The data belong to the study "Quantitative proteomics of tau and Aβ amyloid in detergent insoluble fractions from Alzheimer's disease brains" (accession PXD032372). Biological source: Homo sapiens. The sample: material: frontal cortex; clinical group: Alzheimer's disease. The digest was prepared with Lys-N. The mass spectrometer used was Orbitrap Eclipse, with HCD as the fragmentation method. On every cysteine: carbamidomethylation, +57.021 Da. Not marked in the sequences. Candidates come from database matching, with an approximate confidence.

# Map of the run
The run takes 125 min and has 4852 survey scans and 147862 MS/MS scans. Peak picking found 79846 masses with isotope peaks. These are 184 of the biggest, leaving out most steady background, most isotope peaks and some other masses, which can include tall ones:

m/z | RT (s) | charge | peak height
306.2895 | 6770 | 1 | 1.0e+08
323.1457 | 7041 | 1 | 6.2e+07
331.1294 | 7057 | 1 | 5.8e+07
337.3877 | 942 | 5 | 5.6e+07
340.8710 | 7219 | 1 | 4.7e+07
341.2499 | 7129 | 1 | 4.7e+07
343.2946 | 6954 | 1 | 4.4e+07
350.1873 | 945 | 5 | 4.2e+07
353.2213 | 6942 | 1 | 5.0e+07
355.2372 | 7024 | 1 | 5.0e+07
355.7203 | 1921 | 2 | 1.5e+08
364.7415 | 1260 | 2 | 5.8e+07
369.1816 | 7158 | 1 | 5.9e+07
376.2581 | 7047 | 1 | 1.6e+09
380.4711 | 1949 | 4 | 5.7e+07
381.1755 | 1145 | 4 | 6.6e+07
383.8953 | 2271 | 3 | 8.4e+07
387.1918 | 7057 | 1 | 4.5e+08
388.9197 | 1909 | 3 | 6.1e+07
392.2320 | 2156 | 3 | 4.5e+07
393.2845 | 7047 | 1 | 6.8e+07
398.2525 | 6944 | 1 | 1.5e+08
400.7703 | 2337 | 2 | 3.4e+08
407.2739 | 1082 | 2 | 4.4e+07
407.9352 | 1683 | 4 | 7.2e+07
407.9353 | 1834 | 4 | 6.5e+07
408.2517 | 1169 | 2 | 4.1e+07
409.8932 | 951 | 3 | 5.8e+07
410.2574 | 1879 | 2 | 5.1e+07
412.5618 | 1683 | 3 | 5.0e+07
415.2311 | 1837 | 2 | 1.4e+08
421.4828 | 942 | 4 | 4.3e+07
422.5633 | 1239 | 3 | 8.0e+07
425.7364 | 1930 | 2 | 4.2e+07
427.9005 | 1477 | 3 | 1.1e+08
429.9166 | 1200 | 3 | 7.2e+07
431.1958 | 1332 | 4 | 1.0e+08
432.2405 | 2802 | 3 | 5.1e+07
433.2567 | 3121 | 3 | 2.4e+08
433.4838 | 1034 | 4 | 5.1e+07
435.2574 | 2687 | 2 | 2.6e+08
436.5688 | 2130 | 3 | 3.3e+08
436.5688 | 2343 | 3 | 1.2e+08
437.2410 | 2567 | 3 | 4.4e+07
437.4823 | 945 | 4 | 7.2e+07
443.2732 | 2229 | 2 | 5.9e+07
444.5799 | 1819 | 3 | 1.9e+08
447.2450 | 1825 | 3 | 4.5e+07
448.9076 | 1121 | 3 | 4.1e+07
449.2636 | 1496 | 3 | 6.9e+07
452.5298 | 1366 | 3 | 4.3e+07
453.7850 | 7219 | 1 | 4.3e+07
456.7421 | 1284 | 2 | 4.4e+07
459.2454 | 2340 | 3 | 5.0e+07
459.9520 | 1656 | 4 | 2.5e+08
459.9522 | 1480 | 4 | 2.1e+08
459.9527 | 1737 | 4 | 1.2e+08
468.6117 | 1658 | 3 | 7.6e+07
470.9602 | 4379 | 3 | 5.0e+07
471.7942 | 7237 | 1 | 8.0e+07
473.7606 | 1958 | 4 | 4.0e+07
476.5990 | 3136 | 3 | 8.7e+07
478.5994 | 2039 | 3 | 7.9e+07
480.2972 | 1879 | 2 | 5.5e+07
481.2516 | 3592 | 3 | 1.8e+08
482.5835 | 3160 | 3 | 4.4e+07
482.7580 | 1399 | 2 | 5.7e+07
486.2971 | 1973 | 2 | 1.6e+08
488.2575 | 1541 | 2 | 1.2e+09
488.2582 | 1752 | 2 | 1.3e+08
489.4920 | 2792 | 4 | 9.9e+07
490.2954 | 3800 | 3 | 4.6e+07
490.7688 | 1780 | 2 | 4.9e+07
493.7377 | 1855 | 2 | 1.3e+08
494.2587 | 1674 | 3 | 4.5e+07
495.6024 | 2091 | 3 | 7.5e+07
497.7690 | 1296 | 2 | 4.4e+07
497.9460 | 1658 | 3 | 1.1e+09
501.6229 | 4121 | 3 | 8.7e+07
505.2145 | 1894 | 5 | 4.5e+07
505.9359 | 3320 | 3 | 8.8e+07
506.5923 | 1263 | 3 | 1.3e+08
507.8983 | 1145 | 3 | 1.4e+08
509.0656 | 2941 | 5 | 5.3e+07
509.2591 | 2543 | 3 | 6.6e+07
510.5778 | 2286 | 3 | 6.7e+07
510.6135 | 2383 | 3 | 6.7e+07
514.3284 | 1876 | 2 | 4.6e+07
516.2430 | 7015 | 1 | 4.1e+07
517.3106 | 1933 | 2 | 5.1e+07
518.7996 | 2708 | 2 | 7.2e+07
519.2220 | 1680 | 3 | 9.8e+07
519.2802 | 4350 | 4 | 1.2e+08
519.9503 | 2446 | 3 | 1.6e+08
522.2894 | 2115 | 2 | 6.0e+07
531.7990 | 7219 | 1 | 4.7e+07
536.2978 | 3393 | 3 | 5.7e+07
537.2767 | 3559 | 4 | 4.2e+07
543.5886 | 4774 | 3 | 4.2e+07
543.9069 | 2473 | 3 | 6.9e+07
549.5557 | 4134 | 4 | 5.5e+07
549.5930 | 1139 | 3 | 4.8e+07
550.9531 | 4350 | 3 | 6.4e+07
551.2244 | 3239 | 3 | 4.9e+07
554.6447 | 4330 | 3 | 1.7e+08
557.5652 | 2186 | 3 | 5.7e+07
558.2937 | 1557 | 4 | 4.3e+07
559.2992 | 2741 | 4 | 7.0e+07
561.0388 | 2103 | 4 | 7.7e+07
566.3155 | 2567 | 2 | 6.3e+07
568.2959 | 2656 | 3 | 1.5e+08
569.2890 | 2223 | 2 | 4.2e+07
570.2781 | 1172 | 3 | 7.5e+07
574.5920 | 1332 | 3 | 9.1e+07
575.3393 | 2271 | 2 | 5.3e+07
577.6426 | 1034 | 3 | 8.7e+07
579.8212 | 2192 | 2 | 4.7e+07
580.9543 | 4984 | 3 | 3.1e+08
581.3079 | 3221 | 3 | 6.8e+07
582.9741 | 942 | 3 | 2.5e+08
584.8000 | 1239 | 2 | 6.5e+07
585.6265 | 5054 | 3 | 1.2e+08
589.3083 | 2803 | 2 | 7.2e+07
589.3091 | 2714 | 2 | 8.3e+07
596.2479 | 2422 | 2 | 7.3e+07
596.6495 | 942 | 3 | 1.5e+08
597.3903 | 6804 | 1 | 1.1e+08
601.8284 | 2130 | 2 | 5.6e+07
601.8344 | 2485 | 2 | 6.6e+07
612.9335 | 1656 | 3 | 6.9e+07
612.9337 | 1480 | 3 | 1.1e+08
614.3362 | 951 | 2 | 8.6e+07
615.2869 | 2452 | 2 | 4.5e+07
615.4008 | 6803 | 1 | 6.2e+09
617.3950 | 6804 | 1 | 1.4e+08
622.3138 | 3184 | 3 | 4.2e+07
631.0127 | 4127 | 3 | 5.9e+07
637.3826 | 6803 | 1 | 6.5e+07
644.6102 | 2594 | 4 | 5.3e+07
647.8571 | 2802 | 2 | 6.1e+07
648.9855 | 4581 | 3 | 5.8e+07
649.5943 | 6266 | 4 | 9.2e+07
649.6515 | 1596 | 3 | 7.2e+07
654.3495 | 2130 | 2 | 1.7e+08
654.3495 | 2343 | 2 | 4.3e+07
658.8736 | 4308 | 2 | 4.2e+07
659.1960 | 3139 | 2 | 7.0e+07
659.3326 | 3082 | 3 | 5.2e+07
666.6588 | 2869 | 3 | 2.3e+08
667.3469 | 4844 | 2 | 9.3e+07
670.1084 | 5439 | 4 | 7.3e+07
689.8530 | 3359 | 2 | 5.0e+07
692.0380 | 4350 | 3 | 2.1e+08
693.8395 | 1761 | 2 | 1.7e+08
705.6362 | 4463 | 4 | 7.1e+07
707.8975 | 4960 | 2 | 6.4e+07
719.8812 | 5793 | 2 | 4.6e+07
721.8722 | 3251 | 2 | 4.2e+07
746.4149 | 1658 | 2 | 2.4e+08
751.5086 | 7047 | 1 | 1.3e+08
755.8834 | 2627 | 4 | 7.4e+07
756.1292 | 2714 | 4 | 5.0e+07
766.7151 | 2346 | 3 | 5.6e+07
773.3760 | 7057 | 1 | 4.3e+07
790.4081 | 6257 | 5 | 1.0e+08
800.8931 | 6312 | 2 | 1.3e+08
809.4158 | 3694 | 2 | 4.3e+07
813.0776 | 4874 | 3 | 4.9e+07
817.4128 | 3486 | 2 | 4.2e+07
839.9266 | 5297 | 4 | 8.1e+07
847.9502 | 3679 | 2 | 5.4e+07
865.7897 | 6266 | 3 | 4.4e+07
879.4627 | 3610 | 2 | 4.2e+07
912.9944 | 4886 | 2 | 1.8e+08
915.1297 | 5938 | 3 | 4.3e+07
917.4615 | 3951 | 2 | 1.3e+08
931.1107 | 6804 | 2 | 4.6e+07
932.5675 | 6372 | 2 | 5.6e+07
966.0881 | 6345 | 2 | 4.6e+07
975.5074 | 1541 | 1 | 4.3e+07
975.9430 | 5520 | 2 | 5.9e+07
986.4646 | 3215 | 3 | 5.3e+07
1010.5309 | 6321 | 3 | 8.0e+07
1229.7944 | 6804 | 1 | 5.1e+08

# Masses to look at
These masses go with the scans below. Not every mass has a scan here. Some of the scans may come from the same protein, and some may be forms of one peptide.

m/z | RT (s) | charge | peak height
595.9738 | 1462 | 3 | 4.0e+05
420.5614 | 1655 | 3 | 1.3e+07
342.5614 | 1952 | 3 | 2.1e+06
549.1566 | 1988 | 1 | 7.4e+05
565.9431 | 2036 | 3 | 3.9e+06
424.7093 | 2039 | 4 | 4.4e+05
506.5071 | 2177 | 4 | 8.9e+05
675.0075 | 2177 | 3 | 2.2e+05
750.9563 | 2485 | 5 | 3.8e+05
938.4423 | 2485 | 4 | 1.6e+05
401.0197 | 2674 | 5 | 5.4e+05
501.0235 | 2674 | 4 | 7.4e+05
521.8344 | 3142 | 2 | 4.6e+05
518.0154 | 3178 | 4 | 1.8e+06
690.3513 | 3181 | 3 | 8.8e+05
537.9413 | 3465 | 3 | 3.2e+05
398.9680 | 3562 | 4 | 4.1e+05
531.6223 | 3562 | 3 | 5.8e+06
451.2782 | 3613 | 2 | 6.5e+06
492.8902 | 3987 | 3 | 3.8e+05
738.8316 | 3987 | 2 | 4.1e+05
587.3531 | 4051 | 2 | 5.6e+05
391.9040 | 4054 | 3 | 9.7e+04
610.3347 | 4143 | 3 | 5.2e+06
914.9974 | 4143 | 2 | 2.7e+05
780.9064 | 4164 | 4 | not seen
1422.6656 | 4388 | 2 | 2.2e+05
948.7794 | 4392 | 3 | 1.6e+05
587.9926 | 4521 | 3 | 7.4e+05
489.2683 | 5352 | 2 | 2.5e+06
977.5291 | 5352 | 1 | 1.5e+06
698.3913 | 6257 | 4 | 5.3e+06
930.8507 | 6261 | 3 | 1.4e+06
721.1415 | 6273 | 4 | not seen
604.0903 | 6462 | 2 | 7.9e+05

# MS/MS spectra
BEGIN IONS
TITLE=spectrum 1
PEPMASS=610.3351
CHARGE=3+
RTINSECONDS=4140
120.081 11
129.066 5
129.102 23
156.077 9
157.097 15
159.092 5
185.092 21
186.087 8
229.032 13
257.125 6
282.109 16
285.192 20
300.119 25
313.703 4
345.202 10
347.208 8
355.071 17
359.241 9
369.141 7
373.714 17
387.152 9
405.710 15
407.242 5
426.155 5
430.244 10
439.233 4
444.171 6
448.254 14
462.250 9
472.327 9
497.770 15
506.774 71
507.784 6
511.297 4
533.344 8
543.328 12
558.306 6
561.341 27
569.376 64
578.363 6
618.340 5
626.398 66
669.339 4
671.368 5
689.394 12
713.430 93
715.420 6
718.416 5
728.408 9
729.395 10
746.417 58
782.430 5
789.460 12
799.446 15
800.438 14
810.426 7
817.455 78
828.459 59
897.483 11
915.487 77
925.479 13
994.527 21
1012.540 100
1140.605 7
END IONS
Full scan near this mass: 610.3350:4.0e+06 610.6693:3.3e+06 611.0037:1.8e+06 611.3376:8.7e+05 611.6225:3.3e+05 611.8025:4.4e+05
Labelled peaks: y3 = 359.241; y4 = 472.327; y5 = 569.376; y5++ = 285.192; y6 = 626.398; y6++ = 313.703; y7 = 713.430; y8 = 828.459; y9 = 915.487; y10 = 1012.540; y10++ = 506.774; y12 = 1140.605; b3 = 347.208; b4 = 448.254; b5 = 561.341; b6 = 689.394; b6++ = 345.202; b7 = 746.417; b7++ = 373.714; b8 = 817.455; y10-H2O = 994.527; y10-H2O++ = 497.770; b4-H2O = 430.244; b5-H2O = 543.328; b7-H2O = 728.408; b7-NH3 = 729.395; b8-H2O = 799.446; b8-NH3 = 800.438; b9-NH3 = 897.483; a5 = 533.344; a8 = 789.460; GA internal = 129.066; PS-CO internal = 157.097; PS internal = 185.092; QG internal = 186.087; QGA internal = 257.125; PSD-H2O internal = 282.109; PSD internal = 300.119; PSDS internal = 387.152; PSDSG internal = 444.171; immonium F = 120.081
Leading candidate: KAFTIQGAPSDSGPLRIA
Chance of being right: 99%
From: Amphiphysin (AMPH, P49418)

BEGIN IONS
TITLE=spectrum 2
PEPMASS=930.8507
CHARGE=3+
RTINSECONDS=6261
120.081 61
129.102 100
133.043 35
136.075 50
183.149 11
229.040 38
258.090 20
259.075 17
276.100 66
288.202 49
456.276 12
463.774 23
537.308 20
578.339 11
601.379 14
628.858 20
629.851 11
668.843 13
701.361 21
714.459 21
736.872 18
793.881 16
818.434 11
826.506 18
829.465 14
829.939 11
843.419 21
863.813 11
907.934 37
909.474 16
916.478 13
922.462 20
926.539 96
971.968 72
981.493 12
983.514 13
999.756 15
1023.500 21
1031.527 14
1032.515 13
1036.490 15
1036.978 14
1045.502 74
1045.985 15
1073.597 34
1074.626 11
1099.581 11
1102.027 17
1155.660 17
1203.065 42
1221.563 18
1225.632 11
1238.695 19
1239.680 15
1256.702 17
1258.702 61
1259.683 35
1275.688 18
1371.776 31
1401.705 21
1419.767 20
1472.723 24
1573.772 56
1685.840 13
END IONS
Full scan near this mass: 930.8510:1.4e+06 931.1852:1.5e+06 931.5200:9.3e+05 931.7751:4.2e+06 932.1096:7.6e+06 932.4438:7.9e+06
Labelled peaks: y5 = 601.379; y6 = 714.459; y8 = 926.539; y8++ = 463.774; y9 = 1073.597; y9++ = 537.308; y11 = 1258.702; y11++ = 629.851; y12 = 1371.776; y14++ = 818.434; y22++ = 1225.632; b4 = 456.276; b8 = 826.506; b11 = 1155.660; b11++ = 578.339; b12 = 1256.702; b12++ = 628.858; b13 = 1419.767; b12-H2O = 1238.695; b12-NH3 = 1239.680; immonium F = 120.081; immonium Y = 136.075
Leading candidate: KLVDGSLLTLDTYLGQFPDIKNRIA
Chance of being right: 90%
From: Amphiphysin (AMPH, P49418)

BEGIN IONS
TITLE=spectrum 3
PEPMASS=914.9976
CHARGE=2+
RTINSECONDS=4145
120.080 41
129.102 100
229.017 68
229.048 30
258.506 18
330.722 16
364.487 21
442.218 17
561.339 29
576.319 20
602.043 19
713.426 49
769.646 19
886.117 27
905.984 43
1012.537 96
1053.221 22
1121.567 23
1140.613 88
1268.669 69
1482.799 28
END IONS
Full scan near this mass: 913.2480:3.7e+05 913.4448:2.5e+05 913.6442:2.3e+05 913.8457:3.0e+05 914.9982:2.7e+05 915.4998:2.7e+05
The same neutral mass as scan 1, in a different charge state and at about the same time. Shared peaks include scan 1's b5, y7, y10 and y12.
Labelled peaks: y7 = 713.426; y10 = 1012.537; y12 = 1140.613; y13 = 1268.669; y15 = 1482.799; b5 = 561.339; prec-H2O++ = 905.984; immonium F = 120.080
Leading candidate: KAFTIQGAPSDSGPLRIA
Chance of being right: 90%
From: Amphiphysin (AMPH, P49418)

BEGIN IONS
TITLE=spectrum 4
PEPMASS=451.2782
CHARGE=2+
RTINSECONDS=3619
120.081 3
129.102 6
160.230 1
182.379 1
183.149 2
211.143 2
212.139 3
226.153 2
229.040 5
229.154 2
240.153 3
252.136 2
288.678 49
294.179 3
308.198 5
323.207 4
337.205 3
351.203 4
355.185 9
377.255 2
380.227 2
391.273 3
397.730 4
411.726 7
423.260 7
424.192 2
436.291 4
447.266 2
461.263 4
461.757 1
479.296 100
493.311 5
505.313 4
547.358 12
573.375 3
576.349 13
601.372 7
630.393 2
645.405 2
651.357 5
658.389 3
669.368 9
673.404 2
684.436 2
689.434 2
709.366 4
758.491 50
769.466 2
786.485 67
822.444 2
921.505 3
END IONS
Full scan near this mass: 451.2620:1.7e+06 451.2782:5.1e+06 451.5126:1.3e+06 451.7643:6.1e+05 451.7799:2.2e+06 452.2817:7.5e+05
Labelled peaks: y2 = 229.154; y4 = 423.260; b4 = 380.227; b5 = 479.296; b5++ = 240.153; b6 = 576.349; b6++ = 288.678; b7 = 673.404; b7++ = 337.205; b8 = 786.485; y2-H2O = 211.143; y3-H2O = 308.198; b8-NH3 = 769.466; a7 = 645.405; a8 = 758.491; GPP internal = 252.136; PPV internal = 294.179; GPPV internal = 351.203; PPVPPL internal = 601.372
Leading candidate: KGPPVPPLP
Chance of being right: 99%
From: Amphiphysin (AMPH, P49418)

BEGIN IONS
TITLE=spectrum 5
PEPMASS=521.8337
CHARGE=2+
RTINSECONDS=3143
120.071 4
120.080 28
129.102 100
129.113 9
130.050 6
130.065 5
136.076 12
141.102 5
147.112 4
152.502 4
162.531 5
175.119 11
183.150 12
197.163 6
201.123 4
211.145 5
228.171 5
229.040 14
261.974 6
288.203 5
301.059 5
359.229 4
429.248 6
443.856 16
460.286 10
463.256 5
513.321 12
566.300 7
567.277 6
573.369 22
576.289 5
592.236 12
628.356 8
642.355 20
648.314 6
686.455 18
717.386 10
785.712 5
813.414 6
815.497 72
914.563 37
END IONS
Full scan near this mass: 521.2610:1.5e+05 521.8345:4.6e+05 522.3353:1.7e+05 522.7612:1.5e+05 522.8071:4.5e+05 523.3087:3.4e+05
Labelled peaks: y1 = 175.119; y2 = 288.203; y4 = 460.286; y5 = 573.369; y6 = 686.455; y7 = 815.497; y8 = 914.563; b2 = 228.171; b2-NH3 = 211.145; prec-NH3++ = 513.321; immonium R = 129.113
Leading candidate: KVEILTALR
Chance of being right: 99%
From: Protein LZIC (LZIC, Q8WZA0)

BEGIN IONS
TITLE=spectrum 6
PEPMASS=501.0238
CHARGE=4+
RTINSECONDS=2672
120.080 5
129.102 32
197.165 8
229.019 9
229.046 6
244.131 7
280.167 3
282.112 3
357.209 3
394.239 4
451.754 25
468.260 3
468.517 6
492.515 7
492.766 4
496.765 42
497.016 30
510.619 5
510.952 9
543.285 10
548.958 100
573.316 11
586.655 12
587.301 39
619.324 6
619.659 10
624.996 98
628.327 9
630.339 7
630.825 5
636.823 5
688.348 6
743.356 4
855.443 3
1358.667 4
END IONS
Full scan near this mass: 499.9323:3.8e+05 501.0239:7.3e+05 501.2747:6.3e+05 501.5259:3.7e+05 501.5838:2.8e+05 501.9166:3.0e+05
Labelled peaks: y4++ = 280.167; y7++ = 451.754; y9++ = 573.316; y10++ = 630.825; y11++ = 688.348; y13+++ = 548.958; y14+++ = 587.301; y15+++ = 624.996; b3 = 357.209; y11-NH3 = 1358.667; prec-NH3++++ = 496.765; DK internal = 244.131; prec-NH3++++ M+1 = 497.016
Leading candidate: KLDLRDDKDTIERLRD
Chance of being right: 98%
From: Ras-related C3 botulinum toxin substrate 3 (RAC3, P60763)

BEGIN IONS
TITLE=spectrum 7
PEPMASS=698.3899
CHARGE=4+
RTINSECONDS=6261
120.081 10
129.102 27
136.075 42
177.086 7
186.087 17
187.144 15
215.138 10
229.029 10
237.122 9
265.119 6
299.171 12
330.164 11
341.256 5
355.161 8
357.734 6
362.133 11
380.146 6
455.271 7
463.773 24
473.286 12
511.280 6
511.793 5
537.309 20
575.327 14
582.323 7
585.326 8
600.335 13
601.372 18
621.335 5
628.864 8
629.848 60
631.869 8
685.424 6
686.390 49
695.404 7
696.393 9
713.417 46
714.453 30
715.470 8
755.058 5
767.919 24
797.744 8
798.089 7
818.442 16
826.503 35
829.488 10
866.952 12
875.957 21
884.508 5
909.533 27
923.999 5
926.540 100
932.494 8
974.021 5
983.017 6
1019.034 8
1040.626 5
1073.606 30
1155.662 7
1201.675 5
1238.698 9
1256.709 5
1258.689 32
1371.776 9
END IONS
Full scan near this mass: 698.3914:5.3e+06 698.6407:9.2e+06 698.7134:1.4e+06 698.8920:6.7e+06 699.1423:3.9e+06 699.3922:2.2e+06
The same neutral mass as scan 2, at another charge and at about the same time. Recurring here: scan 2's y8, y8++, y9, y9++, y11, y11++, y12 and y14++.
Labelled peaks: y4 = 473.286; y5 = 601.372; y6 = 714.453; y6++ = 357.734; y7 = 829.488; y8 = 926.540; y8++ = 463.773; y9 = 1073.606; y9++ = 537.309; y10 = 1201.675; y11 = 1258.689; y11++ = 629.848; y12 = 1371.776; y12++ = 686.390; y13++ = 767.919; y14++ = 818.442; y15++ = 875.957; y16++ = 932.494; y17++ = 983.017; b3 = 341.256; b6 = 600.335; b7 = 713.417; b8 = 826.503; b10 = 1040.626; b11 = 1155.662; b12 = 1256.709; b12++ = 628.864; y11-NH3++ = 621.335; y15-H2O++ = 866.952; y17-H2O++ = 974.021; b6-H2O = 582.323; b7-H2O = 695.404; b7-NH3 = 696.393; b9-H2O = 909.533; b9-H2O++ = 455.271; b12-H2O = 1238.698; b17-H2O++ = 923.999; a7 = 685.424; GQ internal = 186.087; LT-CO internal = 187.144; LT internal = 215.138; TY-CO internal = 237.122; TY internal = 265.119; LGQ internal = 299.171; TLD internal = 330.164; DTY-H2O internal = 362.133; DTY internal = 380.146; immonium F = 120.081; immonium Y = 136.075
Leading candidate: KLVDGSLLTLDTYLGQFPDIKNRIA
Chance of being right: 99%
From: Amphiphysin (AMPH, P49418)

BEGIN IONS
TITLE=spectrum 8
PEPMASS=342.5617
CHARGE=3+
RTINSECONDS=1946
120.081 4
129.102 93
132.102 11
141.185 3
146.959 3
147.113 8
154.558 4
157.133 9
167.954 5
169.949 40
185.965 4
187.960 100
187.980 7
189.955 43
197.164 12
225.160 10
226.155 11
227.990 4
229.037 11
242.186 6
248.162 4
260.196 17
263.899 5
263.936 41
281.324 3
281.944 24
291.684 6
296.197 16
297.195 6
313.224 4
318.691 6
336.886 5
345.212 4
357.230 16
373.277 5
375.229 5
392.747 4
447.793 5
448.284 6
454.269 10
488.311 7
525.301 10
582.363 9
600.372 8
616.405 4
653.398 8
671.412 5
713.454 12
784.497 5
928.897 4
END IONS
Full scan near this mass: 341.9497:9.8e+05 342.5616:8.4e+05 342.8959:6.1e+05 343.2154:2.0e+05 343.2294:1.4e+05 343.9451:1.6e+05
Labelled peaks: y1 = 132.102; y2 = 260.196; y3 = 373.277; y4 = 488.311; y5 = 616.405; y6 = 713.454; y6++ = 357.230; y7 = 784.497; y7++ = 392.747; b2 = 242.186; b3 = 313.224; b6 = 653.398; b8++ = 447.793; b2-NH3 = 225.160; b3-NH3 = 296.197; b6-NH3++ = 318.691; b7-NH3++ = 375.229; prec-NH3+++ = 336.886; PKDI internal = 454.269; PKDIK internal = 582.363
Leading candidate: KLAPKDIKI
Chance of being right: 99%
From: Beta-centractin (ACTR1B, P42025)

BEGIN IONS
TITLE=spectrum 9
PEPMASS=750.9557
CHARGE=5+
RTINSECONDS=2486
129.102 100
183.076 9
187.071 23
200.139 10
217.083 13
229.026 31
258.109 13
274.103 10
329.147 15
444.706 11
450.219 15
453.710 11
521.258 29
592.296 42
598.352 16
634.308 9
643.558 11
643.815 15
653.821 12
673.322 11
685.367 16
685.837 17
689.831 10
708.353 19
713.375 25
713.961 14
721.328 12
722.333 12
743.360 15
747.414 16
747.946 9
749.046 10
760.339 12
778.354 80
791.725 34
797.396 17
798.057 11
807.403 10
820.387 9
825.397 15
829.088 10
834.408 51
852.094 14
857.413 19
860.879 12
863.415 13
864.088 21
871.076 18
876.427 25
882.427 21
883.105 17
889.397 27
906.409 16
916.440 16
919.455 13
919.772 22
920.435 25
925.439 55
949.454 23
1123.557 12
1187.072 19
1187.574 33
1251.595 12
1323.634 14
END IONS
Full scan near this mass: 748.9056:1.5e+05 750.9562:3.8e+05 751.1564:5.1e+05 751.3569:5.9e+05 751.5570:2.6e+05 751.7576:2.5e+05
Labelled peaks: y4 = 450.219; y5 = 521.258; y6 = 592.296; y7 = 721.328; y8 = 778.354; y9 = 906.409; y9++ = 453.710; b6 = 598.352; b13++ = 685.367; b15++ = 807.403; b22++ = 1187.072; b22+++ = 791.725; b23+++ = 834.408; b24+++ = 863.415; b25+++ = 882.427; b26+++ = 925.439; y2-H2O = 217.083; y8-H2O = 760.339; y9-NH3 = 889.397; y9-H2O++ = 444.706; GEA internal = 258.109; SGE internal = 274.103; EAQ internal = 329.147; b22++ M+1 = 1187.574
Leading candidate: KLAGLDINKTEGEEDAQRSSTEQSGEAQGEAAKSES
Chance of being right: 90%
From: cAMP-dependent protein kinase inhibitor alpha (PKIA, P61925)

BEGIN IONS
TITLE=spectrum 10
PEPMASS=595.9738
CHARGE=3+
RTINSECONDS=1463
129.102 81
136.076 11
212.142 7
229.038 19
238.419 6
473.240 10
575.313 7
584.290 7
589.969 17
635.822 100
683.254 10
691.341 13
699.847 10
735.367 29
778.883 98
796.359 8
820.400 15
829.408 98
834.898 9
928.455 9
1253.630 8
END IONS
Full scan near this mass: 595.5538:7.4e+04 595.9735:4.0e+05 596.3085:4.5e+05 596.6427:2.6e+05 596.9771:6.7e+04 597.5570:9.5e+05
Labelled peaks: y8++ = 473.240; y11++ = 635.822; y12++ = 699.847; y13++ = 735.367; y14++ = 778.883; y15++ = 829.408; y12-NH3++ = 691.341; y15-H2O++ = 820.400; b2-H2O = 212.142; prec-H2O+++ = 589.969
Leading candidate: KTSAQPVEGAVEERER
Chance of being right: 90%
From: Regulating synaptic membrane exocytosis protein 1 (RIMS1, Q86UR5)

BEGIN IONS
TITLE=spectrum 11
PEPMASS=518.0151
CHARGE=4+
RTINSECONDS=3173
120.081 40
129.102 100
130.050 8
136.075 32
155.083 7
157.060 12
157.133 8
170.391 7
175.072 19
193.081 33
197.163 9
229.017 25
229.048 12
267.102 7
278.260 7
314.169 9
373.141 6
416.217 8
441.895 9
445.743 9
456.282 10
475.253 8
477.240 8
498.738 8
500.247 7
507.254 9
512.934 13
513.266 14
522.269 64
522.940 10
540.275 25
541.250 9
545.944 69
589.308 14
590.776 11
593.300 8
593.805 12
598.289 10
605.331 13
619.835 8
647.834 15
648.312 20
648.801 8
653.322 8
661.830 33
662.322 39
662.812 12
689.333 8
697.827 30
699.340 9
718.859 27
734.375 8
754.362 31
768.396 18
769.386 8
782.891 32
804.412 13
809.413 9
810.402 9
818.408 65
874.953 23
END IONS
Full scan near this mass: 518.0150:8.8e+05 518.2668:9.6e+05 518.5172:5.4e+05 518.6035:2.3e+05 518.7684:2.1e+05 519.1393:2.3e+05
Labelled peaks: y2 = 193.081; y10++ = 589.308; b4 = 456.282; b6 = 734.375; b10++ = 593.300; b11++ = 661.830; b13++ = 782.891; b13+++ = 522.269; b14++ = 818.408; b14+++ = 545.944; b15++ = 874.953; y2-H2O = 175.072; y4-H2O = 416.217; b11-NH3++ = 653.322; b14-H2O++ = 809.413; LEA internal = 314.169; immonium Y = 136.075
Leading candidate: KLVDYDSARHHLEALQSS
Chance of being right: 99%
From: Amphiphysin (AMPH, P49418)

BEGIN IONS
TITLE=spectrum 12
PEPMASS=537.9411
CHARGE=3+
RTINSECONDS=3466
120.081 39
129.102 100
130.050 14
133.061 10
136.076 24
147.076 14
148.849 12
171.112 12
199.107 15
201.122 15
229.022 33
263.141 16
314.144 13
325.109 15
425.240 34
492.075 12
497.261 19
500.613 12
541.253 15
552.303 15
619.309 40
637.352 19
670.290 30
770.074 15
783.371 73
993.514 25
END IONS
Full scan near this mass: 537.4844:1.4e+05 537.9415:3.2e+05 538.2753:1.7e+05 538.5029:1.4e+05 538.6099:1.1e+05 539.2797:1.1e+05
Labelled peaks: no assignments
Leading candidate: unknown

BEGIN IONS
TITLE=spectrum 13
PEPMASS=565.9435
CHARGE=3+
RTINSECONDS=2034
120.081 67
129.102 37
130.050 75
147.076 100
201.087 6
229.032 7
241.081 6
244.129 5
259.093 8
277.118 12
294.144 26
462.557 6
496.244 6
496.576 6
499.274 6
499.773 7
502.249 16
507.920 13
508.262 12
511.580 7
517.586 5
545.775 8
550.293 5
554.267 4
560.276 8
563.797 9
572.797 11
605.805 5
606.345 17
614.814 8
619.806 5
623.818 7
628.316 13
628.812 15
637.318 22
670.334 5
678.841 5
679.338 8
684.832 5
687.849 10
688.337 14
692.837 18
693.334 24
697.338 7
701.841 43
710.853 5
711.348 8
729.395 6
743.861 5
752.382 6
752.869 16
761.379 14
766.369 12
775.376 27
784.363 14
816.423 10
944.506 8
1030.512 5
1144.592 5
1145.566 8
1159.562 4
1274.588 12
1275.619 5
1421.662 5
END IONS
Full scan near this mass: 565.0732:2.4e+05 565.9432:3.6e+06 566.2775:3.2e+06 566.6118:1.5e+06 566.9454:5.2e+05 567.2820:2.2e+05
Labelled peaks: y1 = 147.076; y2 = 294.144; y13++ = 784.363; b2 = 244.129; b6 = 729.395; b7 = 816.423; b8 = 944.506; b10 = 1144.592; b10++ = 572.797; b11++ = 637.318; b12++ = 701.841; b13++ = 775.376; y1-NH3 = 130.050; y2-NH3 = 277.118; b9-H2O++ = 499.274; b10-H2O++ = 563.797; b11-H2O++ = 628.316; b11-NH3++ = 628.812; b12-H2O++ = 692.837; b12-NH3++ = 693.334; b13-H2O++ = 766.369; AE internal = 201.087; EE-H2O internal = 241.081; EE internal = 259.093; immonium F = 120.081; b9-H2O++ M+1 = 499.773
Leading candidate: KDESRISKAEEEFQ
Chance of being right: 99%
From: Amphiphysin (AMPH, P49418)

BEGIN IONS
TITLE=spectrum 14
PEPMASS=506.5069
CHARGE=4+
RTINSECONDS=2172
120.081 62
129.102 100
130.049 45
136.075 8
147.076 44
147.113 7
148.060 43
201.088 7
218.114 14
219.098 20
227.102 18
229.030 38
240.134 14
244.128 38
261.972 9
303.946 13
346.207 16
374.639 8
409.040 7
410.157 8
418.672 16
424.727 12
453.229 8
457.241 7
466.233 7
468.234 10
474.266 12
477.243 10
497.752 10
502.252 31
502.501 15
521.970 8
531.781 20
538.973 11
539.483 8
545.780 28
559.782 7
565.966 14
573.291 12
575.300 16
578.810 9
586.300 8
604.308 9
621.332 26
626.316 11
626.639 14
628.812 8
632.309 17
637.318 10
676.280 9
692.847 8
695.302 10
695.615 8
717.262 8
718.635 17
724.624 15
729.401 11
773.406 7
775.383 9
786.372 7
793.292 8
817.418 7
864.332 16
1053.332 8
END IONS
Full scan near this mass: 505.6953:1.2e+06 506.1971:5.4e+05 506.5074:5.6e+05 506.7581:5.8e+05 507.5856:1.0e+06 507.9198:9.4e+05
Against scan 13, the neutral mass is about 327.19 Da heavier. Shared peaks include scan 13's b2, b6, b11++, b13++ and y1. Shifted by that mass: scan 13's y2 to 621.332 (y5 here).
Labelled peaks: y1 = 147.076; y2 = 218.114; y3 = 346.207; y4 = 474.266; y5 = 621.332; y10++ = 604.308; y16+++ = 632.309; b2 = 244.128; b6 = 729.401; b11++ = 637.318; b12+++ = 468.234; b13++ = 775.383; b16+++ = 626.316; y1-NH3 = 130.049; y2-NH3 = 201.088; y4-NH3 = 457.241; y13-H2O++ = 773.406; y14-NH3++ = 817.418; b2-NH3 = 227.102; b11-NH3++ = 628.812; b12-H2O++ = 692.847; prec-NH3++++ = 502.252; immonium F = 120.081; prec-NH3++++ M+1 = 502.501
Leading candidate: KDESRISKAEEEFQKAQ
Chance of being right: 99%
From: Amphiphysin (AMPH, P49418)

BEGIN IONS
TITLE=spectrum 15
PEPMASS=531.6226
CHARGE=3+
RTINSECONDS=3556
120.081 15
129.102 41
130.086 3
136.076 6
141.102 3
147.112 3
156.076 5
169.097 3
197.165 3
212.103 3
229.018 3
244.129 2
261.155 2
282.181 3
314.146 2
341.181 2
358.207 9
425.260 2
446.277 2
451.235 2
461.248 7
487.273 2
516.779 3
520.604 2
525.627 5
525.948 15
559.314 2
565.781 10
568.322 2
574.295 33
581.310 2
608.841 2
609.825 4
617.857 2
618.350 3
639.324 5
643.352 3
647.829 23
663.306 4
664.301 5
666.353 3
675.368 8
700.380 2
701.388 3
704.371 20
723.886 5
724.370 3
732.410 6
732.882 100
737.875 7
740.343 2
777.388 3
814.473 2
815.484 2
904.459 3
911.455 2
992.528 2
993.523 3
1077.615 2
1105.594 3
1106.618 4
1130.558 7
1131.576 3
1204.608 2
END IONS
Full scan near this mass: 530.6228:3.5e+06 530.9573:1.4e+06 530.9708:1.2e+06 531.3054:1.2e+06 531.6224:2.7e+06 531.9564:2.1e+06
Labelled peaks: y7++ = 461.248; y9++ = 574.295; y10++ = 647.829; y11++ = 704.371; y12++ = 732.882; b4 = 446.277; y5-NH3 = 643.352; y7-NH3 = 904.459; y9-NH3 = 1130.558; y9-NH3++ = 565.781; y12-NH3++ = 724.370; b2-NH3 = 169.097; b3-NH3 = 282.181; b3-H2O++ = 141.102; prec-NH3+++ = 525.948; immonium F = 120.081
Leading candidate: KGLFPENFTRRLD
Chance of being right: 90%
From: Amphiphysin (AMPH, P49418)

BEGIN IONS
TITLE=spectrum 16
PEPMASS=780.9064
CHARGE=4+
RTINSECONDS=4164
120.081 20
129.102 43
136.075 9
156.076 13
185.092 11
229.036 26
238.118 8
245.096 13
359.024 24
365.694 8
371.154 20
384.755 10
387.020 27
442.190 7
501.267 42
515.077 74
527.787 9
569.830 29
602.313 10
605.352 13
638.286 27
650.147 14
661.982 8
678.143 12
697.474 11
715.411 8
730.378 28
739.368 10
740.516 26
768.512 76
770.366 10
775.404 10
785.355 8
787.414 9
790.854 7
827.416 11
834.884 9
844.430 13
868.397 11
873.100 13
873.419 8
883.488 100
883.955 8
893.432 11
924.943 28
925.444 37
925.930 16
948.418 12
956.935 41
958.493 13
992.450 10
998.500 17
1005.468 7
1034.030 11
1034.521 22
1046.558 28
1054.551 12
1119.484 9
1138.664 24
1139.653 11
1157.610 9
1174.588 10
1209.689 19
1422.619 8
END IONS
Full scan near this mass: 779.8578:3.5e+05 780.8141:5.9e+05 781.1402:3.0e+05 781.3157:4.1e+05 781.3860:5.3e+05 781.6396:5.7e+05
Labelled peaks: y6 = 730.378; y6++ = 365.694; y7 = 844.430; y9 = 1054.551; y9++ = 527.787; b13++ = 770.366; b17++ = 998.500; b18++ = 1034.030; y7-NH3 = 827.416; immonium F = 120.081
Leading candidate: KDQLQTFSEEHPVLLTEAPLNPSKNRE
Chance of being right: 60%
From: Beta-centractin (ACTR1B, P42025), if the peptide is right

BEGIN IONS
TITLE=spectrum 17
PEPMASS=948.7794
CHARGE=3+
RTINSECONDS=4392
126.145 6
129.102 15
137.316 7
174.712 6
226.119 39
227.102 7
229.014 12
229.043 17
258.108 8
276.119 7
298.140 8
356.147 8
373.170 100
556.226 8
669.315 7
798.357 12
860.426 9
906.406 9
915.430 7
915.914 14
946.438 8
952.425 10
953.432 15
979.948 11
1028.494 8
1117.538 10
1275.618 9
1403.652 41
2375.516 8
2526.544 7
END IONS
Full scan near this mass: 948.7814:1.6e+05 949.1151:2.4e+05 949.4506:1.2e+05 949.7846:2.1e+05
Labelled peaks: y2 = 276.119; y3 = 373.170; b8 = 860.426; b11 = 1117.538; b13 = 1275.618; b14 = 1403.652; b18++ = 915.430; b19++ = 979.948; y2-H2O = 258.108; y3-NH3 = 356.147; b18-H2O++ = 906.406; QP internal = 226.119; PE internal = 227.102; PEA internal = 298.140; PEAEE internal = 556.226; PEAEEL internal = 669.315
Leading candidate: KIGTETTEGAESAQPEAEELEATVPQE
Chance of being right: 90%
From: Amphiphysin (AMPH, P49418)

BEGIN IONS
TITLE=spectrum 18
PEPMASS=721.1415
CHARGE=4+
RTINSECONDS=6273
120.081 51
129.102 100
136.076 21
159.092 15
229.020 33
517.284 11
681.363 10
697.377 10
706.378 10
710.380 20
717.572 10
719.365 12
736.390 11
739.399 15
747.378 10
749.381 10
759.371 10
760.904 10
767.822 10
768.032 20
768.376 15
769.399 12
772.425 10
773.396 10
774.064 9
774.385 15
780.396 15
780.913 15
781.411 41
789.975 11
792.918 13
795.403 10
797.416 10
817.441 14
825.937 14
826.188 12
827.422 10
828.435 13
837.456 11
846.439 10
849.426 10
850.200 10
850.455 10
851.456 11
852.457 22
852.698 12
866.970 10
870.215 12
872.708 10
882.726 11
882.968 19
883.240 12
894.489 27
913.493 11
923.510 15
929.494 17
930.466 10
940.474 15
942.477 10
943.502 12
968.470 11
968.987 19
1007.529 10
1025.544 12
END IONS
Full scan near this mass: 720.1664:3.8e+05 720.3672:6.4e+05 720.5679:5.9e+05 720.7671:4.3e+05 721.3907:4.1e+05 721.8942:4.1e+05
Labelled peaks: y6 = 710.380; y7 = 781.411; y8 = 894.489; b13++ = 780.913; b14++ = 837.456; y1-H2O = 129.102; immonium F = 120.081; immonium Y = 136.076; immonium W = 159.092
Leading candidate: KISAPQERLYSTWIGGSILASLDTFK
Chance of being right: 60%
From: Beta-centractin (ACTR1B, P42025), if the peptide is right

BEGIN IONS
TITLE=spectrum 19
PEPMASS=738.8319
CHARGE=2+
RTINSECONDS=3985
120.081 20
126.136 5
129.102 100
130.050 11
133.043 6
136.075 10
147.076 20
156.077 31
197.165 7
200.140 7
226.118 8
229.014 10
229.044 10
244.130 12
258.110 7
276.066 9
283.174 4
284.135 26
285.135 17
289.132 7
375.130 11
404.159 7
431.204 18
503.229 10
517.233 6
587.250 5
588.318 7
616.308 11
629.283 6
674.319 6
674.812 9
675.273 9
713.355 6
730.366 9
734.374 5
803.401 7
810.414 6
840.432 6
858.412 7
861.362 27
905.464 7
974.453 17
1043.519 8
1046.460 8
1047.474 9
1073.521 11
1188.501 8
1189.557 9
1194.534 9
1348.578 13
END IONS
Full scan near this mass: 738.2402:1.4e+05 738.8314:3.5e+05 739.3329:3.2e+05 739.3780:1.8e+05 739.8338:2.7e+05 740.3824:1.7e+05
Labelled peaks: y1 = 147.076; y2 = 284.135; y3 = 431.204; y5 = 675.273; y6 = 861.362; y10 = 1348.578; b2 = 289.132; b3 = 404.159; b4 = 503.229; b5 = 616.308; b8 = 1046.460; y1-NH3 = 130.050; a5 = 588.318; immonium F = 120.081; immonium C(cam) = 133.043
Leading candidate: KCDVLWEDFHQ
Chance of being right: 99%
From: Amphiphysin (AMPH, P49418)

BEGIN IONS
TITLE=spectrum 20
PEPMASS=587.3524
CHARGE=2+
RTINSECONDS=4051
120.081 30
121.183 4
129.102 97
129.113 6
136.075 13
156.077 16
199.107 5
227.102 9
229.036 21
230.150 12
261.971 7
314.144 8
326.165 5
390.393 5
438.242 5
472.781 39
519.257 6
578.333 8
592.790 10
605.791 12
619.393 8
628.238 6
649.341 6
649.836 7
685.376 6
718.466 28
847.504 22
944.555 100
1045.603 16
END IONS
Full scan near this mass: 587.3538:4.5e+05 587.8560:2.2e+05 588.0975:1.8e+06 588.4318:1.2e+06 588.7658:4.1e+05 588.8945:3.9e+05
Labelled peaks: y5 = 619.393; y6 = 718.466; y7 = 847.504; y8 = 944.555; y8++ = 472.781; y9 = 1045.603; b2 = 230.150; TP internal = 199.107; PE internal = 227.102; immonium F = 120.081; immonium R = 129.113
Leading candidate: KTPEVIRLFA
Chance of being right: 99%
From: Protein LZIC (LZIC, Q8WZA0)

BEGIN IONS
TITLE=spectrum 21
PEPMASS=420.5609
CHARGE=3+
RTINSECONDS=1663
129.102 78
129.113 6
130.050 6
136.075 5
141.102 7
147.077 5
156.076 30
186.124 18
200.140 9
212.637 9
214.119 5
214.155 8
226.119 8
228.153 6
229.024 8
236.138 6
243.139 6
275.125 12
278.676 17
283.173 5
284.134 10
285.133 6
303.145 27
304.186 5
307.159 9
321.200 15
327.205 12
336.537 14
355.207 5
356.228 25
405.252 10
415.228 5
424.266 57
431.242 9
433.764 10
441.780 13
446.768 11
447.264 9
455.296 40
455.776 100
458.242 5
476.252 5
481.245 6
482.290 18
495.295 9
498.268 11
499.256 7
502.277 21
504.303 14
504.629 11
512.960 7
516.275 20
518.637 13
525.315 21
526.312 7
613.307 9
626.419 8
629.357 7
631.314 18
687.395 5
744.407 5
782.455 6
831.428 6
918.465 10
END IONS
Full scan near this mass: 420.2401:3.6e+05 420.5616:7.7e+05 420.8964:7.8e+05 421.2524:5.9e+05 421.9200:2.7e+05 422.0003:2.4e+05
Labelled peaks: y1 = 156.076; y2 = 303.145; y3 = 431.242; y4 = 502.277; y5 = 631.314; y6 = 744.407; y7 = 831.428; y8 = 918.465; b5 = 516.275; b6 = 629.357; b8++ = 415.228; y2-H2O = 285.133; y5-H2O = 613.307; y5-H2O++ = 307.159; b2-NH3 = 226.119; b5-H2O = 498.268; b5-NH3 = 499.256; EAKF internal = 476.252
Leading candidate: KNVSSLEAKFH
Chance of being right: 99%
From: Amphiphysin (AMPH, P49418)

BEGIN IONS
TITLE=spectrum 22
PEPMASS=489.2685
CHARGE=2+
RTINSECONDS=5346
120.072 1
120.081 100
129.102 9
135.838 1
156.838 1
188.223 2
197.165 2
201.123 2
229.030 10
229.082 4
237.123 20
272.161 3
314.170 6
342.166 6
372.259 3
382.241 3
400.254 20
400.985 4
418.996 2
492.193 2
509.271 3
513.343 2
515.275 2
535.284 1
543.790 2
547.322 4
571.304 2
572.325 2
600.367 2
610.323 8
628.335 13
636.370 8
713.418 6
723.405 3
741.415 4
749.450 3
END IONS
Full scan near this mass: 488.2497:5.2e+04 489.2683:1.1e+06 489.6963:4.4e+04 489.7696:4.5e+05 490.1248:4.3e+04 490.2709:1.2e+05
Labelled peaks: y2 = 237.123; y6 = 636.370; y7 = 749.450; b2 = 229.082; b3 = 342.166; b5 = 571.304; b6 = 628.335; b7 = 741.415; b6-H2O = 610.323; b7-H2O = 723.405; a3 = 314.170; a7 = 713.418; TGI internal = 272.161; IKTG internal = 400.254; immonium F = 120.081
Leading candidate: (ac)-ADIKTGIFA
Chance of being right: 99%
From: Amphiphysin (AMPH, P49418)

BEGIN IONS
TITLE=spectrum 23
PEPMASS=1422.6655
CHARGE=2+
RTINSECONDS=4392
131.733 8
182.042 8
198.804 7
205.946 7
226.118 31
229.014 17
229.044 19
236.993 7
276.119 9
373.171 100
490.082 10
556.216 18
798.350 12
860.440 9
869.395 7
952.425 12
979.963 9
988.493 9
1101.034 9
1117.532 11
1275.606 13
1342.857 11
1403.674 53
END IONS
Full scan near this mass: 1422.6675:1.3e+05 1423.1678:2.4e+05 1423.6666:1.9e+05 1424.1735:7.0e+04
Same neutral mass as scan 17, at another charge and at about the same time. Shared peaks include that scan's b8, b11, b13, b14, b19++, y2 and y3.
Labelled peaks: y2 = 276.119; y3 = 373.171; b8 = 860.440; b10 = 988.493; b11 = 1117.532; b13 = 1275.606; b14 = 1403.674; b19++ = 979.963; QP internal = 226.118
Leading candidate: KIGTETTEGAESAQPEAEELEATVPQE
Chance of being right: 90%
From: Amphiphysin (AMPH, P49418)

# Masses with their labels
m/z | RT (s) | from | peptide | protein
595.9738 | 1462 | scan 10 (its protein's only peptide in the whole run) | KTSAQPVEGAVEERER | RIMS1 (rests on one peptide)
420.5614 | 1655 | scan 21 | KNVSSLEAKFH | AMPH
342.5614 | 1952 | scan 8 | KLAPKDIKI | ACTR1B
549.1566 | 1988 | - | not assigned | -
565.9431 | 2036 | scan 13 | KDESRISKAEEEFQ | AMPH
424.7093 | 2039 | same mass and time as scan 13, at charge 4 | KDESRISKAEEEFQ | AMPH
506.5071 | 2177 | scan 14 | KDESRISKAEEEFQKAQ | AMPH
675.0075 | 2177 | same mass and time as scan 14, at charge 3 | KDESRISKAEEEFQKAQ | AMPH
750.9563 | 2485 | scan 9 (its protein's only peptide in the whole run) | KLAGLDINKTEGEEDAQRSSTEQSGEAQGEAAKSES | PKIA (rests on one peptide)
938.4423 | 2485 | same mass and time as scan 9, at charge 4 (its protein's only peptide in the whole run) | KLAGLDINKTEGEEDAQRSSTEQSGEAQGEAAKSES | PKIA (rests on one peptide)
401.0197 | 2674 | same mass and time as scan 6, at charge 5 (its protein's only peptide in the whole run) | KLDLRDDKDTIERLRD | RAC3 (rests on one peptide)
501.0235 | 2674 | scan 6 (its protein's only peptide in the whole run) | KLDLRDDKDTIERLRD | RAC3 (rests on one peptide)
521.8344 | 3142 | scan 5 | KVEILTALR | LZIC
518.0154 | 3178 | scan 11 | KLVDYDSARHHLEALQSS | AMPH
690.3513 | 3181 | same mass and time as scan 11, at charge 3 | KLVDYDSARHHLEALQSS | AMPH
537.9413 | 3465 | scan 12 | not assigned | -
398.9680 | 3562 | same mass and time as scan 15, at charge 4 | KGLFPENFTRRLD | AMPH
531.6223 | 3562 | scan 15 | KGLFPENFTRRLD | AMPH
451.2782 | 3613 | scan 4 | KGPPVPPLP | AMPH
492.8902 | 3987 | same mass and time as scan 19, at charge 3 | KCDVLWEDFHQ | AMPH
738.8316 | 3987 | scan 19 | KCDVLWEDFHQ | AMPH
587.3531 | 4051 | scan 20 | KTPEVIRLFA | LZIC
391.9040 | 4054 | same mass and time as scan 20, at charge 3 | KTPEVIRLFA | LZIC
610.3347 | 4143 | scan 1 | KAFTIQGAPSDSGPLRIA | AMPH
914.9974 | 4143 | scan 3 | KAFTIQGAPSDSGPLRIA | AMPH
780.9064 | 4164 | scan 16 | KDQLQTFSEEHPVLLTEAPLNPSKNRE (uncertain) | ACTR1B, if the peptide is right
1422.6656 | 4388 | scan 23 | KIGTETTEGAESAQPEAEELEATVPQE | AMPH
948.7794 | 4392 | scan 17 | KIGTETTEGAESAQPEAEELEATVPQE | AMPH
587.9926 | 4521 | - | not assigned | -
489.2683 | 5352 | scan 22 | (ac)-ADIKTGIFA | AMPH
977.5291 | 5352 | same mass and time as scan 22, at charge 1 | (ac)-ADIKTGIFA | AMPH
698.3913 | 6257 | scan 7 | KLVDGSLLTLDTYLGQFPDIKNRIA | AMPH
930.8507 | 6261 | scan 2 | KLVDGSLLTLDTYLGQFPDIKNRIA | AMPH
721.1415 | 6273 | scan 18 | KISAPQERLYSTWIGGSILASLDTFK (uncertain) | ACTR1B, if the peptide is right
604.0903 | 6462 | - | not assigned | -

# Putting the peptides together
- Scans 1, 2, 3, 4, 7, 11, 13, 14, 15, 17, 19, 21, 22 and 23: 11 peptides of Amphiphysin (AMPH, P49418). These scans cover residues 2-10, 101-136, 141-158, 161-177, 207-217, 241-258, 299-307, 511-537 and 683-695 of its 695 residues.
- Scans 5 and 20: 2 peptides of Protein LZIC (LZIC, Q8WZA0). These scans cover residues 90-99 and 131-139 of its 190 residues.